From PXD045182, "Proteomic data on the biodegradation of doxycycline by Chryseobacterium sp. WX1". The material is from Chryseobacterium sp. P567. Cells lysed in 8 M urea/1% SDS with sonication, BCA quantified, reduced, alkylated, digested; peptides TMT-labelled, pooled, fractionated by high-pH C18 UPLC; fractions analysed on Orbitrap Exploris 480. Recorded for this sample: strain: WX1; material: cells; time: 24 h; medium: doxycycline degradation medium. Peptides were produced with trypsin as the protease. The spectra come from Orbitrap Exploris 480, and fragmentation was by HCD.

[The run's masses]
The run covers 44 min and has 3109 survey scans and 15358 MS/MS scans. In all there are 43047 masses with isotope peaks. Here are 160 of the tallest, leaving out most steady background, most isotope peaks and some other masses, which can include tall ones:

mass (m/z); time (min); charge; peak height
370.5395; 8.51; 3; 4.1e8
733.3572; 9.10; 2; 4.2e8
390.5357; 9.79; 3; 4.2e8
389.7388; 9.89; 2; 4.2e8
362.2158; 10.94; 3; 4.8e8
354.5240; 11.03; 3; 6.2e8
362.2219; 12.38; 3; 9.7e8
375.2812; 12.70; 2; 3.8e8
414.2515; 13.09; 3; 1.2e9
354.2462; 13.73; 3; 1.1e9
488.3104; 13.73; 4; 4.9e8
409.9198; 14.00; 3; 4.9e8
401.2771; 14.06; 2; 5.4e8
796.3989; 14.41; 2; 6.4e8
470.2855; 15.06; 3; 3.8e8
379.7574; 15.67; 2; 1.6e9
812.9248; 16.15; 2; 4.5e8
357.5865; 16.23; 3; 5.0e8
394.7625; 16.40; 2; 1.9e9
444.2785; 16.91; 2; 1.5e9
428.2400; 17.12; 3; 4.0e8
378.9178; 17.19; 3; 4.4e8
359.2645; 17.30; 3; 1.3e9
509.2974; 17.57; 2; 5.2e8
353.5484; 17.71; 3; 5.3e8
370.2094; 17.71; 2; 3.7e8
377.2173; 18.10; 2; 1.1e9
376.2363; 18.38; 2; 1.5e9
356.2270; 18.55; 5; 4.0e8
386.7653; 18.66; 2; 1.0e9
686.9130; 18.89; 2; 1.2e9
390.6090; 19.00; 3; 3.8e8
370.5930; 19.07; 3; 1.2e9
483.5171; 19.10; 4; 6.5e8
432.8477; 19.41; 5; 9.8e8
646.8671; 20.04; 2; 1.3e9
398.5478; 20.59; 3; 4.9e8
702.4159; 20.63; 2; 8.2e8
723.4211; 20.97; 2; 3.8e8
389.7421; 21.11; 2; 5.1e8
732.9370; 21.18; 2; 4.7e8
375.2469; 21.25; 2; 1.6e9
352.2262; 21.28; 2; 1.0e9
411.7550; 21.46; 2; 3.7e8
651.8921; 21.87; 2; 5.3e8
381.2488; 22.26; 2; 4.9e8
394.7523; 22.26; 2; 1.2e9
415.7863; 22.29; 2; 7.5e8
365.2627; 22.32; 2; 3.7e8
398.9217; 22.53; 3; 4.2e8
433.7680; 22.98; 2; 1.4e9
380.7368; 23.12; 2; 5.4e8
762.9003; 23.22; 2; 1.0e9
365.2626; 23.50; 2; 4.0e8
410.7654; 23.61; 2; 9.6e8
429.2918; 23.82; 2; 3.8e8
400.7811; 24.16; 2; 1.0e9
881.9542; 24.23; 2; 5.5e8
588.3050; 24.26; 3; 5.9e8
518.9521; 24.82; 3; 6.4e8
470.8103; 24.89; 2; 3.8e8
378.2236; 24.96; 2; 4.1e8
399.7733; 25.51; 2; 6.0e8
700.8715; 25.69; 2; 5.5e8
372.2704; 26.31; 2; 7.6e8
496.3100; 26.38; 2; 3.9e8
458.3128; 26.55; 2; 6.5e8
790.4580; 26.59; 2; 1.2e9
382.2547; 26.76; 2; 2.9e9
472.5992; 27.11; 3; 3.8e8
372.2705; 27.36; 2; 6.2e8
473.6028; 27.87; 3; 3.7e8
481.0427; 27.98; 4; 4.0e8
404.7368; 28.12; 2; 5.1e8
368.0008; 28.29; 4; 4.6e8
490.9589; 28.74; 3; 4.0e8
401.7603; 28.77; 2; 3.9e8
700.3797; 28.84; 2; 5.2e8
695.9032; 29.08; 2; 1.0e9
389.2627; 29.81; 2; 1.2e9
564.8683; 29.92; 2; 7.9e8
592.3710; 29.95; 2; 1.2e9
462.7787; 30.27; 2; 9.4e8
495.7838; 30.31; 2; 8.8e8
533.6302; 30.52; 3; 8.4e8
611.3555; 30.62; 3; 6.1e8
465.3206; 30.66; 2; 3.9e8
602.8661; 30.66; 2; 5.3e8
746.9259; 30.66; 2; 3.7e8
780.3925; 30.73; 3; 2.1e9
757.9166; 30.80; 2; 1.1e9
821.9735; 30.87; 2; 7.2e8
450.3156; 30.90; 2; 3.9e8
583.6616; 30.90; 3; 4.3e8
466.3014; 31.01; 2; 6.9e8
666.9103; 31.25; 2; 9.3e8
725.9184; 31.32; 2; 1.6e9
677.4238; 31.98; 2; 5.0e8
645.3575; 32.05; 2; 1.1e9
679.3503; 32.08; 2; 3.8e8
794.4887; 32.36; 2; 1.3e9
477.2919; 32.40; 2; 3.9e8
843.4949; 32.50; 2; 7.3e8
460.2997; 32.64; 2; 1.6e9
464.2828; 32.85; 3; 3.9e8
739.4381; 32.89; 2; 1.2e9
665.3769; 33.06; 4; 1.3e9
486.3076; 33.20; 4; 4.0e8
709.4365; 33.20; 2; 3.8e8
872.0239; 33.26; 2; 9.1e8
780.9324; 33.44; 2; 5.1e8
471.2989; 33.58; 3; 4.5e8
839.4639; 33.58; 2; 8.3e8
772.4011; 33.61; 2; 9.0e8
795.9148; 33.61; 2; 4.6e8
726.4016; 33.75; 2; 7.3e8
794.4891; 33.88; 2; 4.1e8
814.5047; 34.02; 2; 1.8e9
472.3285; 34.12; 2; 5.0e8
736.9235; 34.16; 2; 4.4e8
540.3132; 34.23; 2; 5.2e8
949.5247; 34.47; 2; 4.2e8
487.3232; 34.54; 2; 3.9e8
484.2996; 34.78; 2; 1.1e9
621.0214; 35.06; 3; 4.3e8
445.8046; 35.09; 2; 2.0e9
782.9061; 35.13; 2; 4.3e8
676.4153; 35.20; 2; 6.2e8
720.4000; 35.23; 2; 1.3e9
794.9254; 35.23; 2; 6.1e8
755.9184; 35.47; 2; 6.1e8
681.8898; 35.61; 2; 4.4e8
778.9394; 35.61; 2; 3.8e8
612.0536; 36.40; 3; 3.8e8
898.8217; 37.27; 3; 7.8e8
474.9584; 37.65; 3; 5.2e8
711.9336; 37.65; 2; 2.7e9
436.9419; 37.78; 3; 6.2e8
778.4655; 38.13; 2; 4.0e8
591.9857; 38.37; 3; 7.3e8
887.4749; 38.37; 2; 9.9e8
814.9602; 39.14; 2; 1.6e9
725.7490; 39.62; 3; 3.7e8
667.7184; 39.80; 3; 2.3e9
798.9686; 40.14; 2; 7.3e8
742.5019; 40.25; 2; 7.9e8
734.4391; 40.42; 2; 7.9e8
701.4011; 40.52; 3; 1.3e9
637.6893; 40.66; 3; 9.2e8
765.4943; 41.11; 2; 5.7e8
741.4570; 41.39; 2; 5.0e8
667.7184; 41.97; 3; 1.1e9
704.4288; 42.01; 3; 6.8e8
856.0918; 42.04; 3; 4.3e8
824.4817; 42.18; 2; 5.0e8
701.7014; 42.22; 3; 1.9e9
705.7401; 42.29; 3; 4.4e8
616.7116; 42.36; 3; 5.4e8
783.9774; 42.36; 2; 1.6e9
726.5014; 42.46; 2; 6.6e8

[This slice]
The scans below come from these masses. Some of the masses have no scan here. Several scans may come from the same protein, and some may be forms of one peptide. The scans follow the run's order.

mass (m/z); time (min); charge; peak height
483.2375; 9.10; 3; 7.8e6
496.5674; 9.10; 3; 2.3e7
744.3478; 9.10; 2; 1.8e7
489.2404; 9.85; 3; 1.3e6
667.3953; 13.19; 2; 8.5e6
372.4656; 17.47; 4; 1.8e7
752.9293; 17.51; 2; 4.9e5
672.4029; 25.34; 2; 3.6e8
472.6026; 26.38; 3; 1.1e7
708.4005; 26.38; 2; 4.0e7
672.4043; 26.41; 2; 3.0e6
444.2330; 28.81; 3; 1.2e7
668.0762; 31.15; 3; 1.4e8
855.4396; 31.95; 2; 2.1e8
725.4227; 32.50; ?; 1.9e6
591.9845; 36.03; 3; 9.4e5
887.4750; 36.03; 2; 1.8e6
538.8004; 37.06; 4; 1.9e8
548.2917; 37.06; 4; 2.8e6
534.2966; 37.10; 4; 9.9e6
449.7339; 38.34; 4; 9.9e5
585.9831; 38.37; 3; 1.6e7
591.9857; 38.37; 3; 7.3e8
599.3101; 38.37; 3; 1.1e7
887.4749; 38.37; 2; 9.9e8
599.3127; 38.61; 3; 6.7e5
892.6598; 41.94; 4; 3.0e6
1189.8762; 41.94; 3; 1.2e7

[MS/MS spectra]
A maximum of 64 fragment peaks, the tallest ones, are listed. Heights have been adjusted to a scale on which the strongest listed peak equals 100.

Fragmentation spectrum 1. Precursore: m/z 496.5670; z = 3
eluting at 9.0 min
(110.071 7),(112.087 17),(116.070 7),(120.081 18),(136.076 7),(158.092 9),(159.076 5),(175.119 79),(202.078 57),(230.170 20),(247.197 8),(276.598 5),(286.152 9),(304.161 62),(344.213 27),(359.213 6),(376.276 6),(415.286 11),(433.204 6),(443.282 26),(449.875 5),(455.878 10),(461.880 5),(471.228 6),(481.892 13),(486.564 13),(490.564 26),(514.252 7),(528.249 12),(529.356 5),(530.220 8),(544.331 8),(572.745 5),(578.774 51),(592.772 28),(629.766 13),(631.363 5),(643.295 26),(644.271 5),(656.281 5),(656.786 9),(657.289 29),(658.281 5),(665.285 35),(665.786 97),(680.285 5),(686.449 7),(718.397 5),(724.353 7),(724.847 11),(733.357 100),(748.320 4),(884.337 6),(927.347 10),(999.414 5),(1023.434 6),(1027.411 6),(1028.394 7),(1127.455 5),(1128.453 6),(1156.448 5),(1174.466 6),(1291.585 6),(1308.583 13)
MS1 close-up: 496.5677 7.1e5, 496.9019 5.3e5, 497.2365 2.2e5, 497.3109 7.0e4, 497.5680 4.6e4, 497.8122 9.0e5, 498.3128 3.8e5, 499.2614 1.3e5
Call: [+229.1629]-NVTSSSNNEER and a sodium ion in place of a proton (+21.982 Da), position not fixed by the fragments 0.90
From: Small ribosomal subunit protein bS1 (EU348_08640, A0A411DLT2, Chryseobacterium indologenes)
Peak identities: 175.119 [y1] | 304.161 [y2] | 344.213 [b1] | 490.564 [precursor-18^3] | 443.282 [b2] | 230.170 [whole tag] | 112.087 [imm. R-17] | 415.286 [a2] | 927.347 [y8-17] | 158.092 [y1-17] | 286.152 [y2-18] | 544.331 [b3] | 1028.394 [y9-17] | 1128.453 [y10-17 isotope] | 1027.411 [y9-18] | 572.745 [y10^2] | 718.397 [b5] | 631.363 [b4] | 1127.455 [y10-17]

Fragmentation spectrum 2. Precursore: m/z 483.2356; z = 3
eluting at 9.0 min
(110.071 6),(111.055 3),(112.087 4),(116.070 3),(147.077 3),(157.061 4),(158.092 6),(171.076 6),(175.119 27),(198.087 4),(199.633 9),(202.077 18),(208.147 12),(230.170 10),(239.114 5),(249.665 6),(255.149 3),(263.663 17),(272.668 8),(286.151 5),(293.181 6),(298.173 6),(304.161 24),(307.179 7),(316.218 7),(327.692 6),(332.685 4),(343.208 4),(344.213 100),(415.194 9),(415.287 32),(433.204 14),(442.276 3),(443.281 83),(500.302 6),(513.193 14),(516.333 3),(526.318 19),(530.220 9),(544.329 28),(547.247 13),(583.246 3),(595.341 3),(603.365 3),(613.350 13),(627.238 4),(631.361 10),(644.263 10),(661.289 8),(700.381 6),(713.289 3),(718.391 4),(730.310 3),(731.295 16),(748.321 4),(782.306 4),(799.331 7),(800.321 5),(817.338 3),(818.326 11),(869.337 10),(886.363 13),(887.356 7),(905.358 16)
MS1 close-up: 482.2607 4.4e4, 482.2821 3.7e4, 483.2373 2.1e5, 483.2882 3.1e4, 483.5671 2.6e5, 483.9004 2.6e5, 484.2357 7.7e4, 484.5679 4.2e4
Call: [+229.1629]-NVTSS[-18.0106]SNNEER 0.35 or [+229.1629]-NVTS[-18.0106]SSNNEER 0.30 or [+229.1629]-NVTSSS[-18.0106]NNEER 0.20 or none of these 0.15
From: Small ribosomal subunit protein bS1 (EU348_08640, A0A411DLT2, Chryseobacterium indologenes)
Peak identities under the best match: 344.213 [b1] | 443.281 [b2] | 415.287 [a2] | 544.329 [b3] | 175.119 [y1] | 304.161 [y2] | 526.318 [b3-18] | 731.295 [y6-17] | 433.204 [y3] | 547.247 [y4] | 886.363 [y8-18] | 613.350 [b4-18] | 230.170 [whole tag] | 644.263 [y5-17] | 631.361 [b4] | 530.220 [y4-17] | 415.194 [y3-18] | 661.289 [y5] | 799.331 [y7-18] | 316.218 [a1] | 887.356 [y8-17] | 700.381 [b5] | 158.092 [y1-17] | 286.151 [y2-18] | 800.321 [y7-17] | 157.061 [internal SS[-18.0106]] | 748.321 [y6] | 112.087 [imm. R-17] | 516.333 [a3] | 817.338 [y7] | 603.365 [a4] | 730.310 [y6-18]

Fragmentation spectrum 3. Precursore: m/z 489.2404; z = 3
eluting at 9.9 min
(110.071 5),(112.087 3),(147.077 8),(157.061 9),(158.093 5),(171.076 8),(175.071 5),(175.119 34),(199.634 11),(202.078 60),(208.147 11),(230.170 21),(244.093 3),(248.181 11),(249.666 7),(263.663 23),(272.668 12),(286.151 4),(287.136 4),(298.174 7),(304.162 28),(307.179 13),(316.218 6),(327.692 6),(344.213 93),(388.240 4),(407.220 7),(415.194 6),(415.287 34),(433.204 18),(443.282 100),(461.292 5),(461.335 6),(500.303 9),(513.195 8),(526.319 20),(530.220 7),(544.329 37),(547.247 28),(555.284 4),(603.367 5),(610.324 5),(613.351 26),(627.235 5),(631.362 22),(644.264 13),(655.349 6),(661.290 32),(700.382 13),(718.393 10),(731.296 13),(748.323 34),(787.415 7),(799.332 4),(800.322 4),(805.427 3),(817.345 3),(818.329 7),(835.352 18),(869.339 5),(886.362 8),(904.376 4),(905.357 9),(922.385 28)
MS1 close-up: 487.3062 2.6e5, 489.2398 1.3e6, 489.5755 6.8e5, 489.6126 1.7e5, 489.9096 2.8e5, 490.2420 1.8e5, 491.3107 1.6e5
Compared with scan 1, this peptide measures about 21.98 Da lighter. The peaks in common include that scan's b1, b2, b3, b4, b5, y1 and y2.
Call: [+229.1629]-NVTSSSNNEER 0.99
From: Small ribosomal subunit protein bS1 (EU348_08640, A0A411DLT2, Chryseobacterium indologenes)
Peak identities: 443.282 [b2] | 344.213 [b1] | 544.329 [b3] | 415.287 [a2] | 748.323 [y6] | 175.119 [y1] | 661.290 [y5] | 547.247 [y4] | 922.385 [y8] | 304.162 [y2] | 613.351 [b4-18] | 631.362 [b4] | 230.170 [whole tag] | 526.319 [b3-18] | 433.204 [y3] | 835.352 [y7] | 644.264 [y5-17] | 700.382 [b5-18] | 731.296 [y6-17] | 718.393 [b5] | 905.357 [y8-17] | 157.061 [internal SS-18] | 147.077 [internal SS-28] | 818.329 [y7-17] | 530.220 [y4-17] | 787.415 [b6-18] | 415.194 [y3-18] | 316.218 [a1] | 603.367 [a4] | 158.093 [y1-17] | 175.071 [internal SS] | 904.376 [y8-18] | 286.151 [y2-18] | 287.136 [y2-17] | 112.087 [imm. R-17] | 244.093 [internal NE] | 817.345 [y7-18] | 805.427 [b6]

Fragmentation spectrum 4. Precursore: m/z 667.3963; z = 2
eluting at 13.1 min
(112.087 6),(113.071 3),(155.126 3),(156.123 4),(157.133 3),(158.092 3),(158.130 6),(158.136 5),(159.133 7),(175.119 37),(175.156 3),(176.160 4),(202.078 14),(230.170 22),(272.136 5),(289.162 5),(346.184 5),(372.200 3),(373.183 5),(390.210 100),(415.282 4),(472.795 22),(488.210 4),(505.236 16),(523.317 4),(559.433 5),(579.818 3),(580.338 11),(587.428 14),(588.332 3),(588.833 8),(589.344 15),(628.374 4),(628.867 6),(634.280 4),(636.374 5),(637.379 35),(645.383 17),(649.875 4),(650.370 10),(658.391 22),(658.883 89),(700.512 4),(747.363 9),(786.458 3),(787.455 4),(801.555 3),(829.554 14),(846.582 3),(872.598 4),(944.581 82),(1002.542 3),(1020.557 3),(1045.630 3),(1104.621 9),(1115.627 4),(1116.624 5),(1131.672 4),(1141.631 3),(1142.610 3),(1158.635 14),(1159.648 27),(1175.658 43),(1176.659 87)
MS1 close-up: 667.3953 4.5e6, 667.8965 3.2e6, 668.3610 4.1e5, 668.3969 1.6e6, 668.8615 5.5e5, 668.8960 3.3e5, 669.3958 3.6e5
Call: [+229.1629]-K[+229.1629]LEDTNR 0.99
From: TssN family type VI secretion system protein (EU348_11195, A0A411DMX2, Chryseobacterium indologenes)
Peak identities: 390.210 [y3] | 658.883 [precursor-17^2] | 944.581 [b4] | 175.119 [y1] | 658.391 [precursor-18^2] | 472.795 [b4^2] | 230.170 [whole tag] | 505.236 [y4] | 587.428 [b1] | 829.554 [b3] | 580.338 [b6^2] | 747.363 [y6] | 112.087 [imm. R-17] | 373.183 [y3-17] | 289.162 [y2] | 272.136 [y2-17] | 559.433 [a1] | 700.512 [b2] | 523.317 [b5^2] | 634.280 [y5] | 488.210 [y4-17] | 372.200 [y3-18] | 801.555 [a3] | 158.092 [y1-17] | 1045.630 [b5]

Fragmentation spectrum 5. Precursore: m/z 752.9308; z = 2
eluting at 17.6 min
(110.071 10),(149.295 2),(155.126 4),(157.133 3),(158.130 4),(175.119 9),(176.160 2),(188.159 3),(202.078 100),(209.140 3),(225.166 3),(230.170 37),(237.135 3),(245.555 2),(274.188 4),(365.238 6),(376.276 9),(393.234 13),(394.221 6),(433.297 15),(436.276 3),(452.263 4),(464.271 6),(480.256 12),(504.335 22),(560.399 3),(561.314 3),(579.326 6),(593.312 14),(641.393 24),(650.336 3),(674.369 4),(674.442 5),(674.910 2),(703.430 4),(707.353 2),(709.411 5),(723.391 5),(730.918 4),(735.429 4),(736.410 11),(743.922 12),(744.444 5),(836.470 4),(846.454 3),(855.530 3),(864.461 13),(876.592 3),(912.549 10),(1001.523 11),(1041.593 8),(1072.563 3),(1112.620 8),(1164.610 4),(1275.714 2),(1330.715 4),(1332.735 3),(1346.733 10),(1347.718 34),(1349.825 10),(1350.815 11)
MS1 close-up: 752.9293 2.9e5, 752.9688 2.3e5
Call: [+229.1629]-YAEGTIHAGK[+229.1629] 0.99
From: Small ribosomal subunit protein bS1 (EU348_08640, A0A411DLT2, Chryseobacterium indologenes)
Peak identities: 230.170 [whole tag] | 641.393 [y4] | 504.335 [y3] | 433.297 [y2] | 593.312 [b3] | 864.461 [b6] | 393.234 [b1] | 743.922 [precursor-18^2] | 1001.523 [b7] | 912.549 [y7] | 110.071 [imm. H] | 376.276 [y1] | 1112.620 [y9] | 1041.593 [y8] | 365.238 [a1] | 464.271 [b2] | 836.470 [a6] | 650.336 [b4] | 436.276 [a2] | 1072.563 [b8] | 846.454 [b6-18] | 855.530 [y6]

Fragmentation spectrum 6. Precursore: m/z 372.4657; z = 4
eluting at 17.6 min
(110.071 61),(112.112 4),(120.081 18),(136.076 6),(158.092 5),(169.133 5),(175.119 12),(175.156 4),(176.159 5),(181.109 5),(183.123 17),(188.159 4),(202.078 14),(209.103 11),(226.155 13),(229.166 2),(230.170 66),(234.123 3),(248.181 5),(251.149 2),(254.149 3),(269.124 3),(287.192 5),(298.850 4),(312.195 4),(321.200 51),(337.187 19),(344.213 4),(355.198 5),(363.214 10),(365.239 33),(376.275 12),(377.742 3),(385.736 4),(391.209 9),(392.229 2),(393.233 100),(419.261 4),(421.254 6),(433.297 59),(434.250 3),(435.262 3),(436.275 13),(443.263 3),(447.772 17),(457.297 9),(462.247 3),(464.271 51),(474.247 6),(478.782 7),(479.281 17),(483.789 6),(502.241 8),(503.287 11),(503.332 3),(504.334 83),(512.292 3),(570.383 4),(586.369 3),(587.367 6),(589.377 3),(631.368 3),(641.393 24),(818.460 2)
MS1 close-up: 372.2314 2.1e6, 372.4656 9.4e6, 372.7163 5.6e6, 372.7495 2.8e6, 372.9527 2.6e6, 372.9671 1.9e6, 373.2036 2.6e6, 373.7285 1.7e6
Against scan 5, the neutral mass is about 18.01 Da lighter. The peaks in common include scan 5's b1, b2, y1, y2, y3 and y4.
Call: [+229.1629]-YAEGT[-18.0106]IHAGK[+229.1629] 0.90
From: Small ribosomal subunit protein bS1 (EU348_08640, A0A411DLT2, Chryseobacterium indologenes)
Peak identities: 393.233 [b1] | 504.334 [y3] | 230.170 [whole tag] | 110.071 [imm. H] | 433.297 [y2] | 464.271 [b2] | 321.200 [y4^2] | 365.239 [a1] | 641.393 [y4] | 447.772 [y7^2] | 436.275 [a2] | 376.275 [y1] | 503.287 [y8-18^2] | 209.103 [internal HA] | 391.209 [internal GT[-18.0106]IH] | 136.076 [imm. Y] | 181.109 [internal HA-28] | 298.850 [y7^3] | 419.261 [y6^2] | 377.742 [y5^2] | 512.292 [y8^2] | 254.149 [internal GT[-18.0106]I] | 251.149 [internal IH]

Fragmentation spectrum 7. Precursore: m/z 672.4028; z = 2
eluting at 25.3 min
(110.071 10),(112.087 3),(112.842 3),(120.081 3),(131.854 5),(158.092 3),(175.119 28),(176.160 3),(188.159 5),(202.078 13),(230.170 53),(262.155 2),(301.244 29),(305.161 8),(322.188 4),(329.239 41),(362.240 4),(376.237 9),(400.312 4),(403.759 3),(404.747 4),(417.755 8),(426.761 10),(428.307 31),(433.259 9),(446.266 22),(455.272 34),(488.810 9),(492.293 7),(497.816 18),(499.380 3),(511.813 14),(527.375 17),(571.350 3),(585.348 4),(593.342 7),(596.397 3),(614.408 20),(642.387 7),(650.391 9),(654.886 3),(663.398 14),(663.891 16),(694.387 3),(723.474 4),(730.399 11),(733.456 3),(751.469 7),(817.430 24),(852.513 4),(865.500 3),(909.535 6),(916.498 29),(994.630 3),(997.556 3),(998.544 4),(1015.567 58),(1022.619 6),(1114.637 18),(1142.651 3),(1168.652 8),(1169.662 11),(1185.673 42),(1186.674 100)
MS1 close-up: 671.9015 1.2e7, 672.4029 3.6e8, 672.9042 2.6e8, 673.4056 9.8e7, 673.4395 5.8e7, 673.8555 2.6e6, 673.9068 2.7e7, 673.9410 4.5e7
Call: [+229.1629]-VVVSHTGIFR 0.99
From: Small ribosomal subunit protein bS1 (EU348_08640, A0A411DLT2, Chryseobacterium indologenes)
Peak identities: 1015.567 [y9] | 230.170 [whole tag] | 329.239 [b1] | 455.272 [b7^2] | 428.307 [b2] | 916.498 [y8] | 301.244 [a1] | 175.119 [y1] | 817.430 [y7] | 446.266 [b7-18^2] | 614.408 [b4] | 527.375 [b3] | 663.891 [precursor-17^2] | 511.813 [b8^2] | 663.398 [precursor-18^2] | 730.399 [y6] | 110.071 [imm. H] | 426.761 [b6^2] | 376.237 [b5^2] | 305.161 [y2-17] | 417.755 [b6-18^2] | 751.469 [b5] | 593.342 [y5] | 492.293 [y4] | 909.535 [b7] | 1022.619 [b8] | 852.513 [b6] | 400.312 [a2] | 723.474 [a5] | 998.544 [y9-17] | 585.348 [b9^2] | 322.188 [y2] | 158.092 [y1-17] | 994.630 [a8] | 120.081 [imm. F] | 733.456 [b5-18] | 997.556 [y9-18] | 596.397 [b4-18] | 112.087 [imm. R-17] | 499.380 [a3]

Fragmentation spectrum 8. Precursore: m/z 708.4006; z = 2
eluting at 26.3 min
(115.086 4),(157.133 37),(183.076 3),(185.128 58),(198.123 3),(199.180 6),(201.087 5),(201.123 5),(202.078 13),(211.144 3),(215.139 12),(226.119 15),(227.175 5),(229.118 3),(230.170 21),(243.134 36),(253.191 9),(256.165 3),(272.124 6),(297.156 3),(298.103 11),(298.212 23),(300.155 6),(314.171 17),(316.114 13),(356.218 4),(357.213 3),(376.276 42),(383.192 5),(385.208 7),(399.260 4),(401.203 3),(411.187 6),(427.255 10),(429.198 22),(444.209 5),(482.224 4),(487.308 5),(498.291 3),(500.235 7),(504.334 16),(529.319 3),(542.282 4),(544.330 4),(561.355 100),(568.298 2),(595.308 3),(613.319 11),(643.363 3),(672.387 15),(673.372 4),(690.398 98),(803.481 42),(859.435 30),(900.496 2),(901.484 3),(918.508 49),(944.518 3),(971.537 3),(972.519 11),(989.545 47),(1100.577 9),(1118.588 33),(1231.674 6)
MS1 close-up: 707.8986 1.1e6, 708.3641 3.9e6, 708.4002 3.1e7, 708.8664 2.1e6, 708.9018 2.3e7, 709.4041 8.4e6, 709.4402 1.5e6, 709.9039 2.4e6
Call: ALIEADIEGQK[+229.1629] 0.99
From: Small ribosomal subunit protein bS1 (EU348_08640, A0A411DLT2, Chryseobacterium indologenes)
Peak identities: 561.355 [y3] | 690.398 [y4] | 185.128 [b2] | 918.508 [y6] | 989.545 [y7] | 803.481 [y5] | 376.276 [y1] | 157.133 [a2] | 243.134 [internal IE] | 1118.588 [y8] | 298.212 [b3] | 429.198 [internal IEAD] | 230.170 [whole tag] | 314.171 [internal IEA] | 504.334 [y2] | 672.387 [y4-18] | 316.114 [internal EAD] | 215.139 [internal IE-28] | 613.319 [b6] | 972.519 [y7-17] | 298.103 [internal EAD-18] | 427.255 [b4] | 1100.577 [y8-18] | 300.155 [internal ADI] | 1231.674 [y9] | 199.180 [internal LI-28] | 201.123 [internal DI-28] | 201.087 [internal EA] | 487.308 [y2-17] | 227.175 [internal LI] | 399.260 [a4] | 673.372 [y4-17] | 544.330 [y3-17] | 356.218 [internal LIE] | 901.484 [y6-17] | 498.291 [b5] | 183.076 [internal EA-18] | 971.537 [y7-18] | 595.308 [b6-18] | 229.118 [internal DI] | 900.496 [y6-18]

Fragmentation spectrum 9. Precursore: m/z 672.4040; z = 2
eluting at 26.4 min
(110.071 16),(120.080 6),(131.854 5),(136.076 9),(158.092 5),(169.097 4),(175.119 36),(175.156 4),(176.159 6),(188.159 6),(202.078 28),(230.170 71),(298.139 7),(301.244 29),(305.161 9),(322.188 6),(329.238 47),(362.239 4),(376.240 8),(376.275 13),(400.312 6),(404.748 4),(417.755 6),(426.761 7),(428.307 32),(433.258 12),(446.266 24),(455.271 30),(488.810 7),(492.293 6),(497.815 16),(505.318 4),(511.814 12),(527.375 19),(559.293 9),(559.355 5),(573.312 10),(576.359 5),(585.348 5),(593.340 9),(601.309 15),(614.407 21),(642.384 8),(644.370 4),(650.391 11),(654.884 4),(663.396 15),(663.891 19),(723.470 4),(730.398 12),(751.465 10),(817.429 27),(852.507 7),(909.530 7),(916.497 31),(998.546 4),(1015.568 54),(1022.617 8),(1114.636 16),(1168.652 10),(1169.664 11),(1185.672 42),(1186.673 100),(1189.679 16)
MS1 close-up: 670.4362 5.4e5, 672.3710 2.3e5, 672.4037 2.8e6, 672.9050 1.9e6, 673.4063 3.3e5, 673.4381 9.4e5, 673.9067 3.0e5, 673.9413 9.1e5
The same precursor as scan 7. Recurring here: scan 7's y1, y2, y4, y5, y6, y7, y8 and y9.
Call: [+229.1629]-VVVSHTGIFR 0.99
From: Small ribosomal subunit protein bS1 (EU348_08640, A0A411DLT2, Chryseobacterium indologenes)
Peak identities: 230.170 [whole tag] | 1015.568 [y9] | 329.238 [b1] | 175.119 [y1] | 428.307 [b2] | 916.497 [y8] | 455.271 [b7^2] | 301.244 [a1] | 817.429 [y7] | 446.266 [b7-18^2] | 614.407 [b4] | 663.891 [precursor-17^2] | 527.375 [b3] | 110.071 [imm. H] | 663.396 [precursor-18^2] | 511.814 [b8^2] | 730.398 [y6] | 751.465 [b5] | 305.161 [y2-17] | 593.340 [y5] | 376.240 [b5^2] | 1022.617 [b8] | 426.761 [b6^2] | 909.530 [b7] | 852.507 [b6] | 492.293 [y4] | 120.080 [imm. F] | 417.755 [b6-18^2] | 400.312 [a2] | 322.188 [y2] | 585.348 [b9^2] | 158.092 [y1-17] | 998.546 [y9-17] | 723.470 [a5]

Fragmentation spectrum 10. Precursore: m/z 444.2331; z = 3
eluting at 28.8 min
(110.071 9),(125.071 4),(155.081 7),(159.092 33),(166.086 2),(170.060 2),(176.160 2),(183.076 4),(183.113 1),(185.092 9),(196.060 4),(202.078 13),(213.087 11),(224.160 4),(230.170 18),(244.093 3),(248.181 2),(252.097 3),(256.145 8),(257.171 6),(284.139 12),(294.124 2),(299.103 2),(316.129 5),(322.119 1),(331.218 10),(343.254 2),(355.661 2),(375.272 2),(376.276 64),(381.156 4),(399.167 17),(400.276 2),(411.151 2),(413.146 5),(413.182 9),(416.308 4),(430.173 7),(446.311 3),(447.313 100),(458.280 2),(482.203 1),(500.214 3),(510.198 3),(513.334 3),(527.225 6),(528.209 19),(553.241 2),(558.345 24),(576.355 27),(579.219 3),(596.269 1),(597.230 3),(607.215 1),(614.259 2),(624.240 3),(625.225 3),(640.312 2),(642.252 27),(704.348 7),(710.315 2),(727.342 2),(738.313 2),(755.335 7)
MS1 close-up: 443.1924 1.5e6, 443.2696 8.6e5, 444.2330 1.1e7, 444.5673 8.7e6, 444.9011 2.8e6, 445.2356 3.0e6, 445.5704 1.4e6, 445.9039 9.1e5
Call: DPWENIEAK[+229.1629] 0.99
From: Small ribosomal subunit protein bS1 (EU348_08640, A0A411DLT2, Chryseobacterium indologenes)
Peak identities: 447.313 [y2] | 376.276 [y1] | 159.092 [imm. W] | 642.252 [b5] | 576.355 [y3] | 558.345 [y3-18] | 528.209 [b4] | 230.170 [whole tag] | 399.167 [b3] | 284.139 [internal PW] | 213.087 [b2] | 185.092 [a2] | 413.182 [internal PWE] | 256.145 [internal PW-28] | 755.335 [b6] | 430.173 [internal WEN] | 527.225 [internal PWEN] | 316.129 [internal WE] | 224.160 [y2^2] | 381.156 [b3-18] | 500.214 [a4] | 510.198 [b4-18] | 625.225 [b5-17] | 244.093 [internal EN] | 624.240 [b5-18] | 727.342 [a6] | 640.312 [internal PWENI] | 738.313 [b6-17] | 614.259 [a5]

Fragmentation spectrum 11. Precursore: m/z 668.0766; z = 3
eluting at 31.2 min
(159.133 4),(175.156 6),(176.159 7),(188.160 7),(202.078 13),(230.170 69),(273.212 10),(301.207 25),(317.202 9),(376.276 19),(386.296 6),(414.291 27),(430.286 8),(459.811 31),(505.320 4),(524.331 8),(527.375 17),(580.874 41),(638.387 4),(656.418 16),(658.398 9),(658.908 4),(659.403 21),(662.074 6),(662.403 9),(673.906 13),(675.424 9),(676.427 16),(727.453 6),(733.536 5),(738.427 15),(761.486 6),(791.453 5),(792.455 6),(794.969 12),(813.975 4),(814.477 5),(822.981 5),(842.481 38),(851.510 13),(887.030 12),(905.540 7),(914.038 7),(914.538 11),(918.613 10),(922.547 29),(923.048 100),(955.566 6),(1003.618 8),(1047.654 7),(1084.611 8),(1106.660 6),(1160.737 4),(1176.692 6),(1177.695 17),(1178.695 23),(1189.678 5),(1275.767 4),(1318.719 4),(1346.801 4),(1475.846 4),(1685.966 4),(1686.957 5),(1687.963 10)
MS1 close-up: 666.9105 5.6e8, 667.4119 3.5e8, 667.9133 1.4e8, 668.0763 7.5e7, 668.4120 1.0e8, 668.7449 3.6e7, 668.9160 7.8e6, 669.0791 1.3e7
Call: [+229.1629]-ALIEADIEGQK[+229.1629]K[+229.1629] 0.99
From: Small ribosomal subunit protein bS1 (EU348_08640, A0A411DLT2, Chryseobacterium indologenes)
Peak identities: 230.170 [whole tag] | 580.874 [y6^2] | 842.481 [b6] | 459.811 [y4^2] | 414.291 [b2] | 301.207 [b1] | 376.276 [y1] | 527.375 [b3] | 656.418 [b4] | 738.427 [y9^2] | 851.510 [y11^2] | 673.906 [y8^2] | 794.969 [y10^2] | 918.613 [y4] | 273.212 [a1] | 662.403 [precursor-17^3] | 1084.611 [b8] | 524.331 [y5^2] | 1047.654 [y5] | 662.074 [precursor-18^3] | 727.453 [b5] | 955.566 [b7] | 386.296 [a2] | 814.477 [b11^2 isotope] | 733.536 [y2] | 813.975 [b11^2] | 1475.846 [y9] | 1160.737 [y6] | 638.387 [y7^2] | 1275.767 [y7] | 1346.801 [y8]

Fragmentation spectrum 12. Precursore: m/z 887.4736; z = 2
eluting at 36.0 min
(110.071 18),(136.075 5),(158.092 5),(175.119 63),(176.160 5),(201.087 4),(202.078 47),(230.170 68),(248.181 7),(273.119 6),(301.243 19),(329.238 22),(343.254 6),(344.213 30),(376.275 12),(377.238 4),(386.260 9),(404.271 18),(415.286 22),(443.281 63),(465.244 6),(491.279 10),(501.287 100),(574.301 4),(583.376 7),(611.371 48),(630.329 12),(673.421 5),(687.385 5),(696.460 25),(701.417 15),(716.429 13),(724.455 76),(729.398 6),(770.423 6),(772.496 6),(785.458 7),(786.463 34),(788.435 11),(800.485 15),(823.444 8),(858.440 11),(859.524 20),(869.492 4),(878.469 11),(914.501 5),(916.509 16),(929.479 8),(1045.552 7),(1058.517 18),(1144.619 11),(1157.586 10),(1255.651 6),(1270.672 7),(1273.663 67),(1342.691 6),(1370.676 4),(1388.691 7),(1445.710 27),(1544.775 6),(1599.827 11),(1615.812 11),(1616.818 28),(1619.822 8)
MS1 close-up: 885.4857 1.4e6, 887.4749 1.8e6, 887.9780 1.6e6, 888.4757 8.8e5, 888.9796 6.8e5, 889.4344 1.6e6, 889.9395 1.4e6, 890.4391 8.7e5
Call: [+229.1629]-VGDEVEAEVLTLDR 0.99
From: Small ribosomal subunit protein bS1 (EU348_08640, A0A411DLT2, Chryseobacterium indologenes)
Peak identities: 501.287 [b3] | 230.170 [whole tag] | 1273.663 [y11] | 175.119 [y1] | 1445.710 [y13] | 329.238 [b1] | 301.243 [a1] | 1058.517 [b8] | 916.509 [y8] | 716.429 [y6] | 630.329 [b4] | 1599.827 [b13] | 858.440 [b6] | 878.469 [precursor-18^2] | 1144.619 [y10] | 1157.586 [b9] | 386.260 [b2] | 929.479 [b7] | 1270.672 [b10] | 1045.552 [y9] | 1388.691 [y12] | 1255.651 [y11-18] | 729.398 [b5] | 273.119 [y2-17] | 158.092 [y1-17] | 1370.676 [y12-18] | 201.087 [internal EA]

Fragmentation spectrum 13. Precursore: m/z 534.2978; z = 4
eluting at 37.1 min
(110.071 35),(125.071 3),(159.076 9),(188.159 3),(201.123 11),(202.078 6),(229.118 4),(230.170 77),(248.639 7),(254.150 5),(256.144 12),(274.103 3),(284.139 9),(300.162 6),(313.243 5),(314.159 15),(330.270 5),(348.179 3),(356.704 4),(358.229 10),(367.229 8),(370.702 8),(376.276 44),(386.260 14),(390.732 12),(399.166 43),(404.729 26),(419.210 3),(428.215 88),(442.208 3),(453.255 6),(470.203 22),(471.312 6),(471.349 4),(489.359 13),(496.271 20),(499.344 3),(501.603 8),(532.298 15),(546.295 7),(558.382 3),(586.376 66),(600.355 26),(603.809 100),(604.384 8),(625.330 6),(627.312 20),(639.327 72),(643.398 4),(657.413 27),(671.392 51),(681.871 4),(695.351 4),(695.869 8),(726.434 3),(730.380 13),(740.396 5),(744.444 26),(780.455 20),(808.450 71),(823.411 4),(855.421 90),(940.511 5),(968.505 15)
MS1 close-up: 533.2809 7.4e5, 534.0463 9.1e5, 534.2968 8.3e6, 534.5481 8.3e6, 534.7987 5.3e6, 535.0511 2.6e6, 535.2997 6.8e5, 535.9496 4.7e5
Call: [+229.1629]-QLEAHPWDALSAD[-18.0106]LK[+229.1629] 0.75 or [+229.1629]-QLEAHPWDALS[-18.0106]ADLK[+229.1629] 0.15
From: Small ribosomal subunit protein bS1 (EU348_08640, A0A411DLT2, Chryseobacterium indologenes)
Peak identities under the best match: 603.809 [b8^2] | 230.170 [whole tag] | 639.327 [b9^2] | 808.450 [b5] | 586.376 [y3] | 671.392 [b4] | 376.276 [y1] | 399.166 [internal PWD] | 110.071 [imm. H] | 657.413 [y4] | 404.729 [b5^2] | 600.355 [b3] | 744.444 [y5] | 470.203 [internal PWDA] | 780.455 [a5] | 730.380 [b11-18^2] | 489.359 [y2] | 256.144 [internal PW-28] | 201.123 [internal LS] | 358.229 [b1] | 284.139 [internal PW] | 159.076 [internal SA] | 695.869 [b10^2] | 546.295 [b7^2] | 471.312 [b2] | 453.255 [b6^2] | 643.398 [a4] | 471.349 [y2-18] | 823.411 [b13^2] | 726.434 [y5-18]

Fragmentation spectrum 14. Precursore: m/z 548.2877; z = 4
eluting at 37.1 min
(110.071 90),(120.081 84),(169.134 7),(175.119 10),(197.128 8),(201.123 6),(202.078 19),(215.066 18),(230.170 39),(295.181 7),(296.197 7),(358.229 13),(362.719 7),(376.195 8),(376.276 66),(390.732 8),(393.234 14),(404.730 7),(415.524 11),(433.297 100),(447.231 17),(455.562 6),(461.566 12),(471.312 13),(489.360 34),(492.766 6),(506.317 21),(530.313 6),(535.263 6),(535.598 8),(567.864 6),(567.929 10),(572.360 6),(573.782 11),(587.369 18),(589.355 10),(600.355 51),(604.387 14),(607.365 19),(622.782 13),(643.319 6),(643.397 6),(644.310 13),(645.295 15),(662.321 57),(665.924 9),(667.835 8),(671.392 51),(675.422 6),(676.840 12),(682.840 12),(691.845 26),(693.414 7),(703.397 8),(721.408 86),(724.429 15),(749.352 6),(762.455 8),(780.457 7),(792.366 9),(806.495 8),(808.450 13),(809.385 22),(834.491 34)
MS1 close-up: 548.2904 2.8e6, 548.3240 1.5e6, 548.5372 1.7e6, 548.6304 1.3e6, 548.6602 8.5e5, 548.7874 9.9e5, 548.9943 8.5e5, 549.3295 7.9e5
Call: [+229.1629]-QLEAHPWDALSADLK[+229.1629] plus a calcium ion in place of two protons (+37.947 Da), site not determined 0.90
From: Small ribosomal subunit protein bS1 (EU348_08640, A0A411DLT2, Chryseobacterium indologenes)
Peak identities: 110.071 [imm. H] | 376.276 [y1] | 671.392 [b4] | 600.355 [b3] | 230.170 [whole tag] | 489.360 [y2] | 691.845 [y10^2] | 604.387 [y3] | 358.229 [b1] | 622.782 [b8^2] | 471.312 [b2] | 808.450 [b5] | 682.840 [y10-18^2] | 762.455 [y5] | 404.730 [b5^2] | 780.457 [a5] | 572.360 [a3] | 643.397 [a4] | 643.319 [y9^2] | 749.352 [b11-18^2] | 675.422 [y4]

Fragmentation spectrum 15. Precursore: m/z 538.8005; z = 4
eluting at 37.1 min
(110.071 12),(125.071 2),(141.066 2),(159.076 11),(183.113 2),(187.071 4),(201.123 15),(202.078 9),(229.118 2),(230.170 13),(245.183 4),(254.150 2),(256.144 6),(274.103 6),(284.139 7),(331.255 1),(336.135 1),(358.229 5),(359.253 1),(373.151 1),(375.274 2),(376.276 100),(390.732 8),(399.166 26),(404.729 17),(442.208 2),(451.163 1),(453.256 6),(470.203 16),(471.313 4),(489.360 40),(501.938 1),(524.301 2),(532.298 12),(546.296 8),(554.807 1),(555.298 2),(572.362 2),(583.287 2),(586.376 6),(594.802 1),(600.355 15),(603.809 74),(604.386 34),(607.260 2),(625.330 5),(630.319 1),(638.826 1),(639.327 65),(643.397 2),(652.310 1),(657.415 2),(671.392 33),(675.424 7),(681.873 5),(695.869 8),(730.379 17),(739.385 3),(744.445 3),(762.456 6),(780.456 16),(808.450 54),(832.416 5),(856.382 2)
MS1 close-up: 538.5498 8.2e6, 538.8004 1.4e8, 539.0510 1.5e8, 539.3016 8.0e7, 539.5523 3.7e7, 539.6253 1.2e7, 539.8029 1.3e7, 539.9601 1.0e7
Against scan 14, the neutral mass is about 37.95 Da lighter. The peaks in common include scan 14's b4, b5, b5^2, y1, y2, y3, y4 and y5. Moved by the same mass, divided by the ion's charge: that scan's b8^2 to 603.809.
Call: [+229.1629]-QLEAHPWDALSADLK[+229.1629] 0.99
From: Small ribosomal subunit protein bS1 (EU348_08640, A0A411DLT2, Chryseobacterium indologenes)
Peak identities: 376.276 [y1] | 603.809 [b8^2] | 639.327 [b9^2] | 808.450 [b5] | 489.360 [y2] | 604.386 [y3] | 671.392 [b4] | 399.166 [internal PWD] | 730.379 [b11-18^2] | 404.729 [b5^2] | 470.203 [internal PWDA] | 780.456 [a5] | 201.123 [internal LS] | 600.355 [b3] | 230.170 [whole tag] | 110.071 [imm. H] | 159.076 [internal SA] | 695.869 [b10^2] | 546.296 [b7^2] | 675.424 [y4] | 284.139 [internal PW] | 256.144 [internal PW-28] | 586.376 [y3-18] | 274.103 [internal SAD] | 453.256 [b6^2] | 762.456 [y5] | 358.229 [b1] | 832.416 [b13^2] | 245.183 [y2^2] | 187.071 [internal DA] | 471.313 [b2] | 739.385 [b11^2] | 744.445 [y5-18] | 183.113 [internal LS-18] | 583.287 [internal PWDAL] | 657.415 [y4-18] | 643.397 [a4] | 141.066 [internal SA-18] | 229.118 [internal DL] | 572.362 [a3] | 373.151 [internal WDA] | 630.319 [b9-18^2] | 594.802 [b8-18^2] | 359.253 [y1-17]

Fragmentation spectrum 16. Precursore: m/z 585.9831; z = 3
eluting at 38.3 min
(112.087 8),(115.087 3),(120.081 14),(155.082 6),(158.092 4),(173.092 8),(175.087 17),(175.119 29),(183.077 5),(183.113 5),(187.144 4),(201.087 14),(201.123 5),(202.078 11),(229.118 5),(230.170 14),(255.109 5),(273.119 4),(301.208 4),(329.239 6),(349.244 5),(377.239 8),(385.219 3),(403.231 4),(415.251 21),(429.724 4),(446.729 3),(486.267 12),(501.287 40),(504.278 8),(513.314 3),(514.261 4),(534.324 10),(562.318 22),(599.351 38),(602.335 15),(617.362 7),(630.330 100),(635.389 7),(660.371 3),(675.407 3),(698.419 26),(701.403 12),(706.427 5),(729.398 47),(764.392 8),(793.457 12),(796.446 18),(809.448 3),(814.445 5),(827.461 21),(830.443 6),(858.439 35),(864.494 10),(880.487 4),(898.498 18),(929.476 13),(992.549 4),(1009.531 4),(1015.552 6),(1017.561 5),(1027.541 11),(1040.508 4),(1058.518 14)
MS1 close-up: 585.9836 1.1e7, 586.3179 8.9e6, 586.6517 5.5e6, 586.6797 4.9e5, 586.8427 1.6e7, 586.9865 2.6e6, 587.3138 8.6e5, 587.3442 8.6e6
Call: no peptide assigned

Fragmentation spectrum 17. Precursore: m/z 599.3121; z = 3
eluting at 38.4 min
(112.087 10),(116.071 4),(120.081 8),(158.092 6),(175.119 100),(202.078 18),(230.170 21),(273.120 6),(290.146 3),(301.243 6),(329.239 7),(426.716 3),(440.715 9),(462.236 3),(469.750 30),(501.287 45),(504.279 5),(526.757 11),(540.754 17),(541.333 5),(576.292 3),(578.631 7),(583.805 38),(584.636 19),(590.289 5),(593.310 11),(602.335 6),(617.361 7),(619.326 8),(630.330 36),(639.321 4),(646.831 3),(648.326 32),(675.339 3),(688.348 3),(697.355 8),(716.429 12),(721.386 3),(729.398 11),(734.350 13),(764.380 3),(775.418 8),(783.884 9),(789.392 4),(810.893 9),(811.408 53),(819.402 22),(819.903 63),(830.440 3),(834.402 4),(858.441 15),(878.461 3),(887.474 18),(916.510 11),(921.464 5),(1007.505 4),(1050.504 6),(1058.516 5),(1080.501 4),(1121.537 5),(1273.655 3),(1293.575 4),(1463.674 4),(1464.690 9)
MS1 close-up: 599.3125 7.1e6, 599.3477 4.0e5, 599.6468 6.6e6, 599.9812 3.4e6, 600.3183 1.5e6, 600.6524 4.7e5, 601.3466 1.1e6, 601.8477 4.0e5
Compared with scan 12, this peptide measures about 21.98 Da heavier. The peaks in common include that scan's b1, b3, b4, b5, y1, y6 and y8. Shifted by that mass: that scan's b8 to 1080.501.
Call: [+229.1629]-VGDEVEAEVLTLDR + a sodium ion in place of a proton (+21.982 Da) (site open) 0.90
From: Small ribosomal subunit protein bS1 (EU348_08640, A0A411DLT2, Chryseobacterium indologenes)
Peak identities: 175.119 [y1] | 501.287 [b3] | 583.805 [y10^2] | 630.330 [b4] | 648.326 [y11^2] | 230.170 [whole tag] | 734.350 [y13^2] | 716.429 [y6] | 916.510 [y8] | 729.398 [b5] | 593.310 [precursor-18^3] | 112.087 [imm. R-17] | 329.239 [b1] | 617.361 [y5] | 602.335 [a4] | 158.092 [y1-17] | 273.120 [y2-17] | 301.243 [a1] | 1050.504 [y9-17] | 504.279 [y4] | 639.321 [y11-18^2] | 1080.501 [b8] | 290.146 [y2]

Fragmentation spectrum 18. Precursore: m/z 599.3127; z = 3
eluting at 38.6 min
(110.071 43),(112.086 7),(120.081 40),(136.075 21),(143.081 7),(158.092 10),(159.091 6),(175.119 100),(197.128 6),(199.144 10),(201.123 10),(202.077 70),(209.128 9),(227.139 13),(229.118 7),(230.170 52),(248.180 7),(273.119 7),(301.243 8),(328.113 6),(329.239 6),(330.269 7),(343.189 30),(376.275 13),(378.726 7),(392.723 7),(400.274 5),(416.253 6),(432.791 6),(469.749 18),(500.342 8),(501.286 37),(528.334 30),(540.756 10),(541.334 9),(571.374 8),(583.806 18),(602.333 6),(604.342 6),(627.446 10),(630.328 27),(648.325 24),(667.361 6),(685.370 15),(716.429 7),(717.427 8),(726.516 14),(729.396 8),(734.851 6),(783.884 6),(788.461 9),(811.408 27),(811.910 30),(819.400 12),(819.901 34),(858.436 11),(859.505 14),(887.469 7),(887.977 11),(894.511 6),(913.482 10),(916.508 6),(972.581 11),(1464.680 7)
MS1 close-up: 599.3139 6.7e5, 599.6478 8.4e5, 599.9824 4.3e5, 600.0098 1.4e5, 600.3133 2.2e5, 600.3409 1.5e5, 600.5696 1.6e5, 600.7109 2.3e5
The same precursor as scan 17 and at about the same time. Recurring here: that scan's b3, b4, b5, y1, y6, y8, y10^2 and y11^2.
Call: [+229.1629]-VGDEVEAEVLTLDR and a sodium ion in place of a proton (+21.982 Da), position not fixed by the fragments 0.90
From: Small ribosomal subunit protein bS1 (EU348_08640, A0A411DLT2, Chryseobacterium indologenes)
Peak identities: 175.119 [y1] | 230.170 [whole tag] | 501.286 [b3] | 630.328 [b4] | 648.325 [y11^2] | 583.806 [y10^2] | 158.092 [y1-17] | 301.243 [a1] | 729.396 [b5] | 716.429 [y6] | 112.086 [imm. R-17] | 273.119 [y2-17] | 329.239 [b1] | 916.508 [y8] | 602.333 [a4]

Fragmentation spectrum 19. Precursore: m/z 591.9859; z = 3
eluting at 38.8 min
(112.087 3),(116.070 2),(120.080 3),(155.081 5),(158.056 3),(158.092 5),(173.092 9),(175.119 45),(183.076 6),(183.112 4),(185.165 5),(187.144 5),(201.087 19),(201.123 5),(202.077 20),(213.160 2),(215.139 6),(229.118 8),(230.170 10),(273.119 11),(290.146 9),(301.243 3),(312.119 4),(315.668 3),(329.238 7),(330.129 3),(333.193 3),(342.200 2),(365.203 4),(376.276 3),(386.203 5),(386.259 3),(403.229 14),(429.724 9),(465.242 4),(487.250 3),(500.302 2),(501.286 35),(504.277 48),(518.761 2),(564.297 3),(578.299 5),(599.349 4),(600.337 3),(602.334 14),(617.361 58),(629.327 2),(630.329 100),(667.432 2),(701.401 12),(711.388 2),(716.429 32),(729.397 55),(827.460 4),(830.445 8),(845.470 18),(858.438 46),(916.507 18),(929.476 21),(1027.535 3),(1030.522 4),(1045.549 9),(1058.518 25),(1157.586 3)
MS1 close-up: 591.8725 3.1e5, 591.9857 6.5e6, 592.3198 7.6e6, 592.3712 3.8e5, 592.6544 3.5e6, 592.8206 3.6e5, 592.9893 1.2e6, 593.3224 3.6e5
Same neutral mass as scan 12, in a different charge state, but 3 min later. Recurring here: that scan's b6, b7, b8, b9, y1, y6, y8 and y9.
Call: [+229.1629]-VGDEVEAEVLTLDR 0.99
From: Small ribosomal subunit protein bS1 (EU348_08640, A0A411DLT2, Chryseobacterium indologenes)
Peak identities: 630.329 [b4] | 617.361 [y5] | 729.397 [b5] | 504.277 [y4] | 858.438 [b6] | 175.119 [y1] | 501.286 [b3] | 716.429 [y6] | 1058.518 [b8] | 929.476 [b7] | 201.087 [internal EA] | 845.470 [y7] | 916.507 [y8] | 602.334 [a4] | 403.229 [y3] | 701.401 [a5] | 273.119 [y2-17] | 230.170 [whole tag] | 173.092 [internal EA-28] | 290.146 [y2] | 1045.549 [y9] | 229.118 [internal EV] | 830.445 [a6] | 329.238 [b1] | 215.139 [internal LT] | 183.076 [internal EA-18] | 185.165 [internal VL-28] | 201.123 [internal EV-28] | 187.144 [internal LT-28] | 386.203 [y3-17] | 158.092 [y1-17] | 312.119 [internal EAE-18] | 1030.522 [a8] | 827.460 [y7-18] | 599.349 [y5-18] | 487.250 [y4-17] | 330.129 [internal EAE] | 386.259 [b2] | 564.297 [y10-17^2] | 1157.586 [b9] | 112.087 [imm. R-17] | 1027.535 [y9-18] | 600.337 [y5-17] | 301.243 [a1] | 213.160 [internal VL] | 711.388 [b5-18] | 342.200 [internal EVL]

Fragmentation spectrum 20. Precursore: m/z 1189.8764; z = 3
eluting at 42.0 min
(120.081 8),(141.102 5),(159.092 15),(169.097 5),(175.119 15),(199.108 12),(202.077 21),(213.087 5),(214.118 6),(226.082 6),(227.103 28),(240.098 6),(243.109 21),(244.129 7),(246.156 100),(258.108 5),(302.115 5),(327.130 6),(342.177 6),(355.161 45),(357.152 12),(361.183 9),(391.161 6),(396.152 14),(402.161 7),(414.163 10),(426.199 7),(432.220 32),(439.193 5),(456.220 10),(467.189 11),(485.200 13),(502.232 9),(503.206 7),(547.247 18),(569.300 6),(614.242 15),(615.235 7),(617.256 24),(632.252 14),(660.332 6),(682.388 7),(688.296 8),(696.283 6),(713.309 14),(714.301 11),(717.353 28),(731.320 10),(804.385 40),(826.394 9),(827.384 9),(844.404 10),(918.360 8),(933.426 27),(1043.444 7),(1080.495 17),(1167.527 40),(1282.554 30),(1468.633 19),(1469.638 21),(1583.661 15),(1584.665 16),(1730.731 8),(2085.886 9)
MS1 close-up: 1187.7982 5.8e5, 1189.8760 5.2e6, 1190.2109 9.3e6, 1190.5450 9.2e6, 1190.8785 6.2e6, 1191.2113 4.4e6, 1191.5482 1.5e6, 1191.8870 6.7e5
Call: ETNSAEVLLNQNVAPEQFDWDSFESGLDADAR 0.99
From: Small ribosomal subunit protein bS1 (EU348_08640, A0A411DLT2, Chryseobacterium indologenes)
Peak identities: 246.156 [y2] | 355.161 [internal PEQ] | 804.385 [y8] | 1167.527 [y11] | 432.220 [y4] | 1282.554 [y12] | 717.353 [y7] | 227.103 [internal PE] | 933.426 [y9] | 617.256 [internal PEQFD] | 1469.638 [y13 isotope] | 243.109 [internal NQ] | 1468.633 [y13] | 547.247 [y5] | 1080.495 [y10] | 1584.665 [y14 isotope] | 175.119 [y1] | 159.092 [imm. W] | 614.242 [b6-18] | 1583.661 [y14] | 713.309 [b7-18] | 632.252 [b6] | 485.200 [b5-18] | 357.152 [internal NQN] | 199.108 [internal PE-28] | 714.301 [b7-17] | 731.320 [b7] | 456.220 [internal NQNV] | 844.404 [b8] | 414.163 [b4-18] | 502.232 [internal PEQF] | 827.384 [b8-17] | 826.394 [b8-18] | 361.183 [y3] | 120.081 [imm. F] | 1730.731 [y15] | 426.199 [internal APEQ] | 503.206 [b5] | 402.161 [internal NSAE] | 391.161 [internal QFD] | 327.130 [b3-18] | 660.332 [y6] | 342.177 [internal QNV] | 240.098 [internal EQ-18] | 214.118 [internal NV] | 213.087 [b2-18] | 141.102 [internal AP-28] | 302.115 [internal DW] | 169.097 [internal AP] | 258.108 [internal EQ]

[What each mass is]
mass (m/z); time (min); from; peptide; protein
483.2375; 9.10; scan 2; [+229.1629]-NVTSS[-18.0106]SNNEER (site uncertain); Small ribosomal subunit protein bS1 (A0A411DLT2)
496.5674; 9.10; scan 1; [+229.1629]-NVTSSSNNEER with a sodium ion in place of a proton (+21.982 Da); the site is not settled; Small ribosomal subunit protein bS1 (A0A411DLT2)
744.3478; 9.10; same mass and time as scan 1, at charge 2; [+229.1629]-NVTSSSNNEER + a sodium ion in place of a proton (+21.982 Da) (site open); Small ribosomal subunit protein bS1 (A0A411DLT2)
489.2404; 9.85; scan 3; [+229.1629]-NVTSSSNNEER; Small ribosomal subunit protein bS1 (A0A411DLT2)
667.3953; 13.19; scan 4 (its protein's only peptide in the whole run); [+229.1629]-K[+229.1629]LEDTNR; TssN family type VI secretion system protein (A0A411DMX2) (rests on one peptide)
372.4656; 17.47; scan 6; [+229.1629]-YAEGT[-18.0106]IHAGK[+229.1629]; Small ribosomal subunit protein bS1 (A0A411DLT2)
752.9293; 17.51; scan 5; [+229.1629]-YAEGTIHAGK[+229.1629]; Small ribosomal subunit protein bS1 (A0A411DLT2)
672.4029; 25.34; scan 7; [+229.1629]-VVVSHTGIFR; Small ribosomal subunit protein bS1 (A0A411DLT2)
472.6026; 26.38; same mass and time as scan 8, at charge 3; ALIEADIEGQK[+229.1629]; Small ribosomal subunit protein bS1 (A0A411DLT2)
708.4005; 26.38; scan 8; ALIEADIEGQK[+229.1629]; Small ribosomal subunit protein bS1 (A0A411DLT2)
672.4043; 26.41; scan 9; [+229.1629]-VVVSHTGIFR; Small ribosomal subunit protein bS1 (A0A411DLT2)
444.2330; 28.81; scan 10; DPWENIEAK[+229.1629]; Small ribosomal subunit protein bS1 (A0A411DLT2)
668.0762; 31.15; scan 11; [+229.1629]-ALIEADIEGQK[+229.1629]K[+229.1629]; Small ribosomal subunit protein bS1 (A0A411DLT2)
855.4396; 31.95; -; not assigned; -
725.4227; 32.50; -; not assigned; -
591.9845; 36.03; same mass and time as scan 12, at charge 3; [+229.1629]-VGDEVEAEVLTLDR; Small ribosomal subunit protein bS1 (A0A411DLT2)
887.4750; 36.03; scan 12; [+229.1629]-VGDEVEAEVLTLDR; Small ribosomal subunit protein bS1 (A0A411DLT2)
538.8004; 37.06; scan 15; [+229.1629]-QLEAHPWDALSADLK[+229.1629]; Small ribosomal subunit protein bS1 (A0A411DLT2)
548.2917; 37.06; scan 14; [+229.1629]-QLEAHPWDALSADLK[+229.1629] and a calcium ion in place of two protons (+37.947 Da), position not fixed by the fragments; Small ribosomal subunit protein bS1 (A0A411DLT2)
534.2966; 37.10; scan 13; [+229.1629]-QLEAHPWDALSAD[-18.0106]LK[+229.1629] (site uncertain); Small ribosomal subunit protein bS1 (A0A411DLT2)
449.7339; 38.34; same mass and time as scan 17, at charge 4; [+229.1629]-VGDEVEAEVLTLDR and a sodium ion in place of a proton (+21.982 Da), position not fixed by the fragments; Small ribosomal subunit protein bS1 (A0A411DLT2)
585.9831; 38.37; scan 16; not assigned; -
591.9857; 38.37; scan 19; [+229.1629]-VGDEVEAEVLTLDR; Small ribosomal subunit protein bS1 (A0A411DLT2)
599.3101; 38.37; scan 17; [+229.1629]-VGDEVEAEVLTLDR + a sodium ion in place of a proton (+21.982 Da) (site open); Small ribosomal subunit protein bS1 (A0A411DLT2)
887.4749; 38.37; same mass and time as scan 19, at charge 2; [+229.1629]-VGDEVEAEVLTLDR; Small ribosomal subunit protein bS1 (A0A411DLT2)
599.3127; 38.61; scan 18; [+229.1629]-VGDEVEAEVLTLDR and a sodium ion in place of a proton (+21.982 Da), position not fixed by the fragments; Small ribosomal subunit protein bS1 (A0A411DLT2)
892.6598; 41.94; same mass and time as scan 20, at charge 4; ETNSAEVLLNQNVAPEQFDWDSFESGLDADAR; Small ribosomal subunit protein bS1 (A0A411DLT2)
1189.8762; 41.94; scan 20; ETNSAEVLLNQNVAPEQFDWDSFESGLDADAR; Small ribosomal subunit protein bS1 (A0A411DLT2)

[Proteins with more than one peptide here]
- Scans 1, 2, 3, 5, 6, 7, 8, 9, 10, 11, 12, 13, 14, 15, 17, 18, 19 and 20: 9 peptides of Small ribosomal subunit protein bS1 (EU348_08640, A0A411DLT2, Chryseobacterium indologenes). These scans cover residues 4-35, 203-214, 292-306, 355-368, 383-391, 479-488, 543-552 and 566-576 of its 596 residues.